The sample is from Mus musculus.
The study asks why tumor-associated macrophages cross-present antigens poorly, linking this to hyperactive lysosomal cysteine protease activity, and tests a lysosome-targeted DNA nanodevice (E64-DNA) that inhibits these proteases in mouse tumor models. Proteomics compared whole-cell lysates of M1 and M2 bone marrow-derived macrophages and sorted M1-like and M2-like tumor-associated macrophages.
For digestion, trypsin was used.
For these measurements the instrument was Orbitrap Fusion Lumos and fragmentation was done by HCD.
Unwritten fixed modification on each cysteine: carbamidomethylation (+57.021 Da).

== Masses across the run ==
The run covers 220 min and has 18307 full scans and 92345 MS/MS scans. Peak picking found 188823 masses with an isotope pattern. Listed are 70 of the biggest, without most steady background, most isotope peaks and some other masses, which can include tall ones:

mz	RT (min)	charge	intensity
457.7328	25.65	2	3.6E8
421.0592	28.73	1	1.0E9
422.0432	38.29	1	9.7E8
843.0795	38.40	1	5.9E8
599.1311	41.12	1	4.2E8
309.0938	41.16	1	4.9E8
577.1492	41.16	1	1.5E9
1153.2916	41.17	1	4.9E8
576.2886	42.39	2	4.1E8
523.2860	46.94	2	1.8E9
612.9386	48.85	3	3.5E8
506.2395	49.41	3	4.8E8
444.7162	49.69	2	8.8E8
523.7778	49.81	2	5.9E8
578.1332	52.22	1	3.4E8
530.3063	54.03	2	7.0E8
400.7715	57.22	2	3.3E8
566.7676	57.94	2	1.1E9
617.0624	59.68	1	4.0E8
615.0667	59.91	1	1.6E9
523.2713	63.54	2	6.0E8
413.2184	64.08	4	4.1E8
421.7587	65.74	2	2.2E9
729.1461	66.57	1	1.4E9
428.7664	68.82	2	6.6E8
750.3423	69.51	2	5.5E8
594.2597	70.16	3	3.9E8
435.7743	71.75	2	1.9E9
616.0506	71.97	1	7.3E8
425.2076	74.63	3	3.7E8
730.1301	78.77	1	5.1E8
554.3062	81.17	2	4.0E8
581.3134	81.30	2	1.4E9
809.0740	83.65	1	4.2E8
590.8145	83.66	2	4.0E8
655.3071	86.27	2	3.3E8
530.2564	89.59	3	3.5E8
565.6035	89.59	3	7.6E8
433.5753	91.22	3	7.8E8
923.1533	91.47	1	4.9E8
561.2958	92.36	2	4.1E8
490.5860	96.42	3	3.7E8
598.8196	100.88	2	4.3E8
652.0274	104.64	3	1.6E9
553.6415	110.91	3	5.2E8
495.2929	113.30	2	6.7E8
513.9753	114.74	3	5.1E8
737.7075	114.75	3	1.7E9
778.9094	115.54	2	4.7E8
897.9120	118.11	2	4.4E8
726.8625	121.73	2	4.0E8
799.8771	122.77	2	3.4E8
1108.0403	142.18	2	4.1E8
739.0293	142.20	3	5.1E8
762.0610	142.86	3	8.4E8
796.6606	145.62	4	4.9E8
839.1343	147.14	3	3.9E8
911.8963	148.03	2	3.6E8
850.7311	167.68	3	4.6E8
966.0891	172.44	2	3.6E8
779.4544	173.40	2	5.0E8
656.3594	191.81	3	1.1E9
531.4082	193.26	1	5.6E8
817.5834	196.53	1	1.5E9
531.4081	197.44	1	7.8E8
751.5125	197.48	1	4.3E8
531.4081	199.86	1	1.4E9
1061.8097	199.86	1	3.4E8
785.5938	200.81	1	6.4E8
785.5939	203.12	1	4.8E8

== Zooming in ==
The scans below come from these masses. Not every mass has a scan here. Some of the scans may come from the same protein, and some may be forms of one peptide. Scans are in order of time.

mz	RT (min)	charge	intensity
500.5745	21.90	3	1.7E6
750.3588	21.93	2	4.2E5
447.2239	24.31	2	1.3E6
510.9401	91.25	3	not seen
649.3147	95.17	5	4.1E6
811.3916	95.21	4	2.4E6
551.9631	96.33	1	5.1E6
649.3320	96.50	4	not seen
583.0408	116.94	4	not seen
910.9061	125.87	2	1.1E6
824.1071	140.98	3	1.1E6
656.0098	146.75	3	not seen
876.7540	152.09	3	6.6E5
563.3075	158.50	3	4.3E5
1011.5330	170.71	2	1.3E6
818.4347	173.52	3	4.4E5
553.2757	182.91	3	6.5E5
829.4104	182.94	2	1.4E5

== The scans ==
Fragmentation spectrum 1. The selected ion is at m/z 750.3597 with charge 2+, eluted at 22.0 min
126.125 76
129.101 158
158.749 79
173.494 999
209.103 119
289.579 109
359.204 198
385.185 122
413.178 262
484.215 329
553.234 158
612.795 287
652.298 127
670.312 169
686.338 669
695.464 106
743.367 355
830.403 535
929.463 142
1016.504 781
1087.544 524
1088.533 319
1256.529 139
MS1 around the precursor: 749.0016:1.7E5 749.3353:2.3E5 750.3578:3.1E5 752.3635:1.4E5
What it could be:
  SSTHASVSPASEPSR | 99%
Source protein: Zinc finger CCCH-type antiviral protein 1 (Zc3hav1, Q3UPF5)
Peak labels: y10 at 1016.50, y8 at 830.40, y11 at 1087.54, y7 at 743.37, b5 at 484.22, y12++ at 612.80, b4 at 413.18, y3 at 359.20, b7 at 670.31, b6-H2O at 553.23, y9 at 929.46, b7-H2O at 652.30, a4 at 385.19, internal-HA at 209.10

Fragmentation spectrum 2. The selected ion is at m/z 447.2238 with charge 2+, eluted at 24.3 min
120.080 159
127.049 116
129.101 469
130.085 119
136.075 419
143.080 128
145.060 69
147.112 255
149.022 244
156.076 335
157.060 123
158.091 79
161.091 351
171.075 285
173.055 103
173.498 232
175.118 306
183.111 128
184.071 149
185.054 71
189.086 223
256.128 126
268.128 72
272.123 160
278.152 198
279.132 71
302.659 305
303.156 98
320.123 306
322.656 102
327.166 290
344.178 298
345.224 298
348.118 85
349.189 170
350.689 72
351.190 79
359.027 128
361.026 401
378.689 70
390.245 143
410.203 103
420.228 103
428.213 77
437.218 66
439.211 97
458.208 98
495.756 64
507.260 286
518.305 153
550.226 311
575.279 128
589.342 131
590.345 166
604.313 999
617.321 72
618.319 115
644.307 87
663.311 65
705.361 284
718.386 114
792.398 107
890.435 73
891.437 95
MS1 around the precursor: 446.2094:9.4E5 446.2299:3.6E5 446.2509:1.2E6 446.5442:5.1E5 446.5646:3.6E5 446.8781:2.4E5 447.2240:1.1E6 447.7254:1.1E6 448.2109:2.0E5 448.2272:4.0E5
What it could be:
  TSTPSAAMK | 99%
Source protein: StAR-related lipid transfer protein 5 (Stard5, Q9EPQ7)
Peak labels: y6 at 604.31, y1-H2O at 129.10, a2 at 161.09, y6++ at 302.66, y7-H2O++ at 344.18, internal-PSAA at 327.17, y5 at 507.26, b2-H2O at 171.08, y7 at 705.36, y1 at 147.11, b2 at 189.09, y2 at 278.15, y3 at 349.19, b3-H2O at 272.12, internal-PSA at 256.13, y1-NH3 at 130.09, y8 at 792.40, y4 at 420.23, internal-PSAAM at 458.21

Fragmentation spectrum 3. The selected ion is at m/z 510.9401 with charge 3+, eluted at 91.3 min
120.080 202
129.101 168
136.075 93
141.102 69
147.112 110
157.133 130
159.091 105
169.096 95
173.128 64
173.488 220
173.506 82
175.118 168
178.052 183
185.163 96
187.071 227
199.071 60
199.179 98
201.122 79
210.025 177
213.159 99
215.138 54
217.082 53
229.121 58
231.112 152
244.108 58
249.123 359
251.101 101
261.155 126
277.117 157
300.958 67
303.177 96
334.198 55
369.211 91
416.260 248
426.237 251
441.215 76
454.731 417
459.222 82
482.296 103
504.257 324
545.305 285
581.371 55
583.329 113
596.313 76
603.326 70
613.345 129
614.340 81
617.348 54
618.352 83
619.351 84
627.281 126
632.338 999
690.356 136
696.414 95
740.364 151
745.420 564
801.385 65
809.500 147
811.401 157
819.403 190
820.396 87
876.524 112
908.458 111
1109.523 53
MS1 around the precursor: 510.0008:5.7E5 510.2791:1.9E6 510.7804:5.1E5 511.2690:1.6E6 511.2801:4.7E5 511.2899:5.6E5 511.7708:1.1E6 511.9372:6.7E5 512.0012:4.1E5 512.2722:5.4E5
What it could be:
  WKGQLVESVGWNK | 90%
Source protein: Vacuolar protein sorting-associated protein 18 homolog (Vps18, Q8R307)
Peak labels: y4 at 504.26, y7 at 819.40, y1-H2O at 129.10, y6 at 690.36, b5 at 613.35, y2 at 261.16, y1 at 147.11, Imm-W at 159.09, b5-NH3 at 596.31, y5 at 603.33, y7-H2O at 801.39

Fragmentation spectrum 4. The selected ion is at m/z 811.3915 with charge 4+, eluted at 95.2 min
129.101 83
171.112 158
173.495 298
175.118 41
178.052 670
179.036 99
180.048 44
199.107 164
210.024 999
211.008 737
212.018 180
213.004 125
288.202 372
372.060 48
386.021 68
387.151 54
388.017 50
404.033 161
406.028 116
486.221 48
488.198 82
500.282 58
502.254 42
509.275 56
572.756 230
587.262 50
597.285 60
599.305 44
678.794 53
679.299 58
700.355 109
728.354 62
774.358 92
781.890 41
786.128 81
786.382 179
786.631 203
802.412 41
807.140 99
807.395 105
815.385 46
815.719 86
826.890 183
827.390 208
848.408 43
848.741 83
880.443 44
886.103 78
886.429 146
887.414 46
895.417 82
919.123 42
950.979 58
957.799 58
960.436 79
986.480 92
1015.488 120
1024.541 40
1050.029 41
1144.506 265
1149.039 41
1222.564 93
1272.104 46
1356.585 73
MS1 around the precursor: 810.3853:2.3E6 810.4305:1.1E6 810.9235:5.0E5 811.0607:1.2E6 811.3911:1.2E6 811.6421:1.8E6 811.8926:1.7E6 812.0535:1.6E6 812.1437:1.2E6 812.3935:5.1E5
What it could be:
  TPSSDVLVFDYTKHPAKPDPSGECNPDLR | 99%
Source protein: Histone-binding protein RBBP7 (Rbbp7, Q60973)
Peak labels: y2 at 288.20, y10 at 1144.51, y10++ at 572.76, y15++ 13C at 827.39, y28++++ 13C2 at 786.63, y15++ at 826.89, y28++++ 13C at 786.38, b2 at 199.11, a2 at 171.11, y16-H2O++ at 886.43, y27+++ at 1015.49, b7 at 700.36, precursor-NH3++++ 13C at 807.40, precursor-NH3++++ at 807.14, y21++ at 1222.56, y6 at 774.36, y26+++ at 986.48, y21+++ 13C at 815.72, y22+++ 13C at 848.74, b5 at 488.20, y16++ at 895.42, y28++++ at 786.13, y8 at 960.44, y23+++ at 886.10, y12 at 1356.59, y16+++ at 597.29, y12++ 13C at 679.30, y4 at 500.28, internal-PAKPD at 509.28, internal-PSSD at 387.15, y12++ at 678.79, b6 at 587.26, internal-PSSDV at 486.22, y21+++ at 815.39, y22++ at 1272.10, internal-PSSDVL at 599.31, y22+++ at 848.41, y24+++ at 919.12, y1 at 175.12, b19++ at 1050.03, y20++ at 1149.04

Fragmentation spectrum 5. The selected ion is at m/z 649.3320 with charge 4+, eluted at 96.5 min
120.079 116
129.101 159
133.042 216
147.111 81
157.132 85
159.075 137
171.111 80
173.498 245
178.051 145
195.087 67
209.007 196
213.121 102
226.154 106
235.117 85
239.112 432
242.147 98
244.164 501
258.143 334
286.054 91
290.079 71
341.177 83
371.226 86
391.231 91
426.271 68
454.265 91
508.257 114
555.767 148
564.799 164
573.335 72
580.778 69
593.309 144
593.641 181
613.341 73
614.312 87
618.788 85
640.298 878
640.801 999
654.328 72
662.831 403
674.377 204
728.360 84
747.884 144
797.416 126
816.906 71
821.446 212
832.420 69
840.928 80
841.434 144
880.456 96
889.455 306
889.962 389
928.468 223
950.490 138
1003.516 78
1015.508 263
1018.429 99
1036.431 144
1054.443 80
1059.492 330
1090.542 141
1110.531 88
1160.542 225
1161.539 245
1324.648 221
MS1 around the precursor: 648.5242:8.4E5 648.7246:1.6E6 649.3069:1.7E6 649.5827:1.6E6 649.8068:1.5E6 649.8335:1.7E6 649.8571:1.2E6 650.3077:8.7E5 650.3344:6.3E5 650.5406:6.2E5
What it could be:
  SAVLQTGCPSVGIPHSGYVSAHLEK | 99%
Source protein: Vacuolar protein sorting-associated protein 18 homolog (Vps18, Q8R307)
Peak labels: y12++ at 662.83, y17++ 13C at 889.96, b3 at 258.14, y17++ at 889.46, y12 at 1324.65, Imm-C(cam) at 133.04, y17+++ 13C at 593.64, y1-H2O at 129.10, y17+++ at 593.31, y16++ 13C at 841.43, y14++ at 747.88, y10 at 1090.54, b2 at 159.08, y15++ at 797.42, y17-H2O++ at 880.46, internal-PSVGI at 454.27, y11++ at 614.31, b4 at 371.23, internal-PSVG at 341.18, y1 at 147.11, y16++ at 840.93, y9 at 1003.52, y16-NH3++ at 832.42
Apparently also in the isolation window: HTMMFSATFPK (2+), giving b2 at 239.11, y2 at 244.16, y3 at 391.23, b9 at 1054.44, y9 at 1059.49, y10 at 1160.54

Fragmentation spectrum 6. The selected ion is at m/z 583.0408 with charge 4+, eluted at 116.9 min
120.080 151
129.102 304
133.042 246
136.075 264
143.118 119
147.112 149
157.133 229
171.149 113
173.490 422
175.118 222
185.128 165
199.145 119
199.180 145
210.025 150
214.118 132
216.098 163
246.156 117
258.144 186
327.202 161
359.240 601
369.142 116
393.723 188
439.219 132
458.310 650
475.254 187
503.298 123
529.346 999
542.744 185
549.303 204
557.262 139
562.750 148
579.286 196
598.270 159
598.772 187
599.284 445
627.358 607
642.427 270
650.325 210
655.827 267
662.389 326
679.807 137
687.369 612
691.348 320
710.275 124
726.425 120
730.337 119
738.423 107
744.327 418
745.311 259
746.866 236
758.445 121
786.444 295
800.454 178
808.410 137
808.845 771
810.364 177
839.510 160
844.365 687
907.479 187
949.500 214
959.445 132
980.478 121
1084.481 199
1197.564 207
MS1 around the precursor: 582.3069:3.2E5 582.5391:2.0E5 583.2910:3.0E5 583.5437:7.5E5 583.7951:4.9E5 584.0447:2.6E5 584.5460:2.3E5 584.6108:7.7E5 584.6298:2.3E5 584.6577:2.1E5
What it could be:
  VVAYHCQHEAYEEALAVLAR | 99%
Source protein: Vacuolar protein sorting-associated protein 18 homolog (Vps18, Q8R307)
Peak labels: y5 at 529.35, b13++ at 808.85, b14++ at 844.37, y4 at 458.31, y3 at 359.24, b12++ at 744.33, y6 at 642.43, Imm-Y at 136.08, Imm-C(cam) at 133.04, y1 at 175.12, b10++ 13C at 598.77, b10++ at 598.27, b9++ at 562.75, b11++ at 679.81, b2 at 199.15, b6 at 730.34, y2 at 246.16, a2 at 171.15

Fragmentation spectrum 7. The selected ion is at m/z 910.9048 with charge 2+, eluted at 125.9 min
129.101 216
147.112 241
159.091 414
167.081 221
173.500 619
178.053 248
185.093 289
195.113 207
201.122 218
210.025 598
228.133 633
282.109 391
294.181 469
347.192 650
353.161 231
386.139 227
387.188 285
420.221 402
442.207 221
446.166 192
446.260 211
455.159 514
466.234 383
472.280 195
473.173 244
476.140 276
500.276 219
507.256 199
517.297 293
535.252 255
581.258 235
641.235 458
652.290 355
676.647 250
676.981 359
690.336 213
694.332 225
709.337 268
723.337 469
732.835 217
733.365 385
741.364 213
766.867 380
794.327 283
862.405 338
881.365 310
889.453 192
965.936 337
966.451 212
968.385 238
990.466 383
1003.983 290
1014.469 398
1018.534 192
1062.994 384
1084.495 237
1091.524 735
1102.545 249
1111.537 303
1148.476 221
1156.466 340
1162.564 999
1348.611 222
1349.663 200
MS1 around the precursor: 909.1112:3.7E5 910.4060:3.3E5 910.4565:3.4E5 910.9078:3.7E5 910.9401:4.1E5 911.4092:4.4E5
What it could be:
  (ac)-MDPSWATQESEAVAEK | 99%
Source protein: StAR-related lipid transfer protein 5 (Stard5, Q9EPQ7)
Peak labels: y11 at 1162.56, y10 at 1091.52, y3 at 347.19, b4-H2O at 455.16, b5-H2O at 641.24, Imm-W at 159.09, y7 at 733.37, y9 at 990.47, y14++ at 766.87, y8 at 862.41, y5 at 517.30, internal-SEAV at 387.19, y13-H2O++ at 709.34, b4 at 473.17, y1 at 147.11, b3 at 386.14, y12 at 1348.61, internal-PSWA at 442.21, y5-NH3 at 500.28, y1-H2O at 129.10, y4 at 446.26

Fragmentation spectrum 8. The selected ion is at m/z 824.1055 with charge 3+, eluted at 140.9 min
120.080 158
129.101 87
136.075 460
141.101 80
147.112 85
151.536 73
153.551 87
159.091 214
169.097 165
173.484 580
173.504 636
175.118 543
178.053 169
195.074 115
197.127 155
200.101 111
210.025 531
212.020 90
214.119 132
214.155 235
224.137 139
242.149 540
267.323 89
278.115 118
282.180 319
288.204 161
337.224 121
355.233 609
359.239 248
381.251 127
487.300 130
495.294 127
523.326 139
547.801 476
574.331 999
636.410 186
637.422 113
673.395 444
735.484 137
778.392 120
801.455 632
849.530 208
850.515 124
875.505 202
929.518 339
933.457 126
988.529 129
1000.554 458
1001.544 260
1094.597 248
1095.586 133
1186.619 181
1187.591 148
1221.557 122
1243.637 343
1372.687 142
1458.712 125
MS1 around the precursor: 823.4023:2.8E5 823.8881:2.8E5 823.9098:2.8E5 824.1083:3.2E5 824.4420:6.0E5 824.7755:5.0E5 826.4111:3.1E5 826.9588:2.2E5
What it could be:
  QLIPALVNYSQGGEAQQVSQAIR | 99%
Source protein: Vacuolar protein sorting-associated protein 18 homolog (Vps18, Q8R307)
Peak labels: y5 at 574.33, y7 at 801.46, b3 at 355.23, y1 at 175.12, b2 at 242.15, Imm-Y at 136.08, y9 at 1000.55, y6 at 673.40, y12 at 1243.64, y8 at 929.52, internal-IPA at 282.18, y3 at 359.24, a2 at 214.16, b8 at 849.53, b6 at 636.41, y11 at 1186.62, internal-PA at 169.10, y2 at 288.20, b2-H2O at 224.14, b5 at 523.33, b7 at 735.48, internal-VN at 214.12, y4 at 487.30, internal-PALVN at 495.29, internal-PALV at 381.25, y14 at 1458.71, b3-H2O at 337.22, internal-NY at 278.12, internal-AQ at 200.10, internal-PA-CO at 141.10

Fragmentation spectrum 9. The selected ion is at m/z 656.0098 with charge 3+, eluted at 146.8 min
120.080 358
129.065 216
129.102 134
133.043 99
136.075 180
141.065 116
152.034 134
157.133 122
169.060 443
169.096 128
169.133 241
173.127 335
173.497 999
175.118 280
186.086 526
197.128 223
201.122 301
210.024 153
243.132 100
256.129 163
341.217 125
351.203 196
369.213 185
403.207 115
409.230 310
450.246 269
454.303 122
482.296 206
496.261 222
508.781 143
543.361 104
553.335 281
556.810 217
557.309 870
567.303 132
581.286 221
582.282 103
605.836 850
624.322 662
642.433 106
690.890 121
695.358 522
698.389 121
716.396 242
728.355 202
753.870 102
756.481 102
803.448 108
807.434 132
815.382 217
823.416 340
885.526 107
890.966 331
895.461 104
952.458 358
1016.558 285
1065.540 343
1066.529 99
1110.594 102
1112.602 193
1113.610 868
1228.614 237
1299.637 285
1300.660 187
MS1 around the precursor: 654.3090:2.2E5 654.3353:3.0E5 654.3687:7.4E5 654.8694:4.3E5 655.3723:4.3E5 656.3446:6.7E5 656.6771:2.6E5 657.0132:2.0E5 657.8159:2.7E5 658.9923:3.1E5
What it could be:
  GQPASLLAYLEQAGASPHR | 99%
Source protein: Vacuolar protein sorting-associated protein 18 homolog (Vps18, Q8R307)
Peak labels: y6 at 624.32, b2 at 186.09, y7 at 695.36, b2-NH3 at 169.06, y9 at 952.46, y10 at 1065.54, y8 at 823.42, y17++ at 890.97, y3 at 409.23, y12 at 1299.64, internal-PASLLA at 553.34, y1 at 175.12, y11 at 1228.61, y4 at 496.26, internal-PASLL at 482.30, internal-PASL at 369.21, Imm-Y at 136.08, internal-PAS at 256.13, y5 at 567.30, y8-H2O++ at 403.21

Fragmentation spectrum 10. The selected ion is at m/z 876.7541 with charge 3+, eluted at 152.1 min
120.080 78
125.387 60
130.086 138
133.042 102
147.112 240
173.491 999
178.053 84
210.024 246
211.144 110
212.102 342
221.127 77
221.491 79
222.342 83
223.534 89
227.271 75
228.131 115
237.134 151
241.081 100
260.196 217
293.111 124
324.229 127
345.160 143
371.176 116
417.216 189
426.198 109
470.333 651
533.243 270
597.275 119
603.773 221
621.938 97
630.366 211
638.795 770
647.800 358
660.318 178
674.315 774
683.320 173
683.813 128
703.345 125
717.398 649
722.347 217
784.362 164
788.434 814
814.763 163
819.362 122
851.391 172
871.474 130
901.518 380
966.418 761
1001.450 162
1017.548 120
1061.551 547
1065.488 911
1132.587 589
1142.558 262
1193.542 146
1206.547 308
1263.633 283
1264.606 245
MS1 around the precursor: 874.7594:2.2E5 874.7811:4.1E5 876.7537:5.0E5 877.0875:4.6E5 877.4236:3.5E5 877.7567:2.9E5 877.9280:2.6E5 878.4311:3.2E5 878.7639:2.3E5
What it could be:
  HVVQEEEDVQTAMACLASCPLLK | 99%
Source protein: Vacuolar protein sorting-associated protein 18 homolog (Vps18, Q8R307)
Peak labels: b9 at 1065.49, y7 at 788.43, b12-H2O++ at 674.32, b11-H2O++ at 638.80, b8 at 966.42, y4 at 470.33, y6 at 717.40, y10 at 1132.59, y9 at 1061.55, y8 at 901.52, b11++ at 647.80, y11 at 1263.63, b9++ at 533.24, y1 at 147.11, b6 at 722.35, y2 at 260.20, y5 at 630.37, b12++ at 683.32, b7 at 851.39, b14++ at 784.36, b2 at 237.13, b10 at 1193.54, internal-ACL at 345.16, y1-NH3 at 130.09, internal-PLL at 324.23, b10++ at 597.28, internal-CPL at 371.18, internal-PL at 211.14, b7++ at 426.20, Imm-C(cam) at 133.04

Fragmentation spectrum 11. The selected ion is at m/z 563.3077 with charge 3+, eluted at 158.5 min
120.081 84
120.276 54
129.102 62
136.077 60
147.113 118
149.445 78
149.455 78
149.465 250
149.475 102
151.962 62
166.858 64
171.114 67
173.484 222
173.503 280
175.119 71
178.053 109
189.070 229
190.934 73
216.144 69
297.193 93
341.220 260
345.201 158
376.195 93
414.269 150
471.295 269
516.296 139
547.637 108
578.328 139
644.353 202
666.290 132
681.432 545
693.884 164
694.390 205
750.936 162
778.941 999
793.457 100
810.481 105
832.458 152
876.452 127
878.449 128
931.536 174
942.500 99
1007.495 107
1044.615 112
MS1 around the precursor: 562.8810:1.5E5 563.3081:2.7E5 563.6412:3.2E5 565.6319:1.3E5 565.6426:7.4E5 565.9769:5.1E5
What it could be:
  MGLVDQLVEPLGPGIK, carrying a sodium ion in place of a proton (+21.982 Da) at an undetermined site | 90%
Source protein: Trifunctional enzyme subunit alpha, mitochondrial (Hadha, Q8BMS1)
Peak labels: y15++ at 778.94, y7 at 681.43, y5 at 471.30, y7++ at 341.22, b2 at 189.07, y13++ 13C at 694.39, y12++ at 644.35, y9 at 931.54, y13++ at 693.88, y8 at 832.46, y4 at 414.27, y11-NH3++ at 578.33, y1 at 147.11, y10 at 1044.62, b9 at 1007.50, internal-GL at 171.11, y1-H2O at 129.10

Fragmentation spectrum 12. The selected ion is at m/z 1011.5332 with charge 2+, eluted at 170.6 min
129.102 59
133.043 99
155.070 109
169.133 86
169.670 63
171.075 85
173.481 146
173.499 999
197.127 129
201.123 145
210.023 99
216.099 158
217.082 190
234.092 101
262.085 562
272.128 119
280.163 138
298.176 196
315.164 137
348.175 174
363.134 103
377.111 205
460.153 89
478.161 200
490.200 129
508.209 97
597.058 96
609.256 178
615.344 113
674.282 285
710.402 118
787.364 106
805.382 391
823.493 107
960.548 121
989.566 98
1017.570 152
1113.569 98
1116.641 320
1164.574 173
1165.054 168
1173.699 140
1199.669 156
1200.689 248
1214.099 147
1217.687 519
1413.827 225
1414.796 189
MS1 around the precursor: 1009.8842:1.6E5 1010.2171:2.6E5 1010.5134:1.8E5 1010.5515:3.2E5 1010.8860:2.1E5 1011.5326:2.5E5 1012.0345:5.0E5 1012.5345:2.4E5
What it could be:
  DLGPTLLIHGVTPVTCTDL | 99%
Source protein: Solute carrier family 12 member 9 (Slc12a9, Q99MR3)
Peak labels: b12 at 1217.69, y7 at 805.38, b11 at 1116.64, internal-PVTCTD at 674.28, b14 at 1413.83, internal-CTD at 377.11, internal-TCTD at 478.16, internal-VTP at 298.18, y5 at 609.26, y3 at 348.18, b12-H2O at 1199.67, b10 at 1017.57, a2 at 201.12, internal-VTP-H2O at 280.16, y4-H2O at 490.20, b9 at 960.55, b7 at 710.40, b8 at 823.49, y7-H2O at 787.36, internal-TCT at 363.13, Imm-C(cam) at 133.04, y4 at 508.21

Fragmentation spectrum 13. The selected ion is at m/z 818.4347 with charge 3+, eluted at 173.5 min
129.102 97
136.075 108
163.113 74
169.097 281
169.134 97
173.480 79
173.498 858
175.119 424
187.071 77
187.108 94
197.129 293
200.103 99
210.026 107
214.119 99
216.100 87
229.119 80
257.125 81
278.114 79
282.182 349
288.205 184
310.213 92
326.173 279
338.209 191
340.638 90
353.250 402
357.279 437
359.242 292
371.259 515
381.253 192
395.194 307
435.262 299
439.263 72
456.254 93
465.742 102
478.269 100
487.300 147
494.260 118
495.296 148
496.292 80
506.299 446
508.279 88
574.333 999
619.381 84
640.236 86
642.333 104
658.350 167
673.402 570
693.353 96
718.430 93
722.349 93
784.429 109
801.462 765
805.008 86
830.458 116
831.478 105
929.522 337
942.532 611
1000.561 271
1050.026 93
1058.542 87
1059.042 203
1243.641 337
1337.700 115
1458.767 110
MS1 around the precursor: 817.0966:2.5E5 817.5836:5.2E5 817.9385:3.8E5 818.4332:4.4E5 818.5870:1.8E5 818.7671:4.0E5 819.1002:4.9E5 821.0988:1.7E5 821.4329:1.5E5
Against scan 8, the neutral mass is about 17.01 Da lighter. Shared peaks include scan 8's y3, y4, y5, y6, y7, y8, y9 and y12.
What it could be:
  (pyro)-QLIPALVNYSQGGEAQQVSQAIR | 99%
Source protein: Vacuolar protein sorting-associated protein 18 homolog (Vps18, Q8R307)
Peak labels: y5 at 574.33, y7 at 801.46, y6 at 673.40, b5 at 506.30, y1 at 175.12, internal-IPA at 282.18, y8 at 929.52, y12 at 1243.64, b4 at 435.26, a2 at 197.13, y3 at 359.24, internal-PA at 169.10, y9 at 1000.56, y20++ 13C at 1059.04, internal-PALV at 381.25, b3 at 338.21, y2 at 288.21, internal-PALVN at 495.30, y4 at 487.30, y7-NH3 at 784.43, Imm-Y at 136.08, internal-AQ at 200.10, internal-VN at 214.12, internal-VS at 187.11, y20-NH3++ at 1050.03, y8-H2O++ at 456.25, a3 at 310.21, internal-SQ at 216.10, y20++ at 1058.54, b6 at 619.38, internal-QQ at 257.13, internal-NY at 278.11, internal-GE at 187.07

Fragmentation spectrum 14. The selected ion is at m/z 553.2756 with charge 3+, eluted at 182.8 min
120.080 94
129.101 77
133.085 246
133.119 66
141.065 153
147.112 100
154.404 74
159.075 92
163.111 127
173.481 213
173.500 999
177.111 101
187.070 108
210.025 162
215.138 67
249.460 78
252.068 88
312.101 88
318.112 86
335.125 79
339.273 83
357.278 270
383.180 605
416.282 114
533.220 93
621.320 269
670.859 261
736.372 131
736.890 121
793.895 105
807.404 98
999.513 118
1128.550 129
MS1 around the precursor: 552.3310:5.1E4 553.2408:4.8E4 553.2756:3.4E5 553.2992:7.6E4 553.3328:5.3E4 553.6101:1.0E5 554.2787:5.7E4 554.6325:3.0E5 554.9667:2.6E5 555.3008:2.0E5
What it could be:
  ADMVIEAVFEDLGVK and a sodium ion in place of a proton (+21.982 Da), position not fixed by the fragments | 90%
Source protein: Trifunctional enzyme subunit alpha, mitochondrial (Hadha, Q8BMS1)
Peak labels: y11++ at 621.32, y12++ at 670.86, y13++ at 736.37, y10 at 1128.55, y9 at 999.51, y4 at 416.28, b2 at 187.07, y14++ at 793.90, y1 at 147.11, Imm-F at 120.08, a2 at 159.08, b3 at 318.11, y1-H2O at 129.10

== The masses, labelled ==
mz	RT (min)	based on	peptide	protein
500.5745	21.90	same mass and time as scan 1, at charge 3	SSTHASVSPASEPSR	Zc3hav1
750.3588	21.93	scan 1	SSTHASVSPASEPSR	Zc3hav1
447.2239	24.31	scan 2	TSTPSAAMK	Stard5
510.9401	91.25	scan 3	WKGQLVESVGWNK	Vps18
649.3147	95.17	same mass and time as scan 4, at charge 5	TPSSDVLVFDYTKHPAKPDPSGECNPDLR	Rbbp7
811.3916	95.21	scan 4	TPSSDVLVFDYTKHPAKPDPSGECNPDLR	Rbbp7
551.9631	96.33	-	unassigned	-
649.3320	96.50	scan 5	SAVLQTGCPSVGIPHSGYVSAHLEK	Vps18
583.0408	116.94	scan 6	VVAYHCQHEAYEEALAVLAR	Vps18
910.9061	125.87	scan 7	(ac)-MDPSWATQESEAVAEK	Stard5
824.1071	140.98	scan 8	QLIPALVNYSQGGEAQQVSQAIR	Vps18
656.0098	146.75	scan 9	GQPASLLAYLEQAGASPHR	Vps18
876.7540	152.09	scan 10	HVVQEEEDVQTAMACLASCPLLK	Vps18
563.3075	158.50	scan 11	MGLVDQLVEPLGPGIK and a sodium ion in place of a proton (+21.982 Da), position not fixed by the fragments	Hadha
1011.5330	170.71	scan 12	DLGPTLLIHGVTPVTCTDL	Slc12a9
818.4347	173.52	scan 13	(pyro)-QLIPALVNYSQGGEAQQVSQAIR	Vps18
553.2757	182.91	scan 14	ADMVIEAVFEDLGVK plus a sodium ion in place of a proton (+21.982 Da), site not determined	Hadha
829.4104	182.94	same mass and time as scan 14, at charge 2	ADMVIEAVFEDLGVK with a sodium ion in place of a proton (+21.982 Da); the site is not settled	Hadha

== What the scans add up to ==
- Scans 2 and 7: 2 peptides of StAR-related lipid transfer protein 5 (Stard5, Q9EPQ7). These scans cover residues 1-16 and 101-109 of its 213 residues.
- Scans 3, 5, 6, 8, 9, 10 and 13: 6 peptides of Vacuolar protein sorting-associated protein 18 homolog (Vps18, Q8R307). These scans cover residues 15-39, 137-149, 569-588, 625-647, 674-692 and 762-784 of its 973 residues.
- Scans 11 and 14: 2 peptides of Trifunctional enzyme subunit alpha, mitochondrial (Hadha, Q8BMS1). These scans cover residues 215-230 and 441-455 of its 763 residues.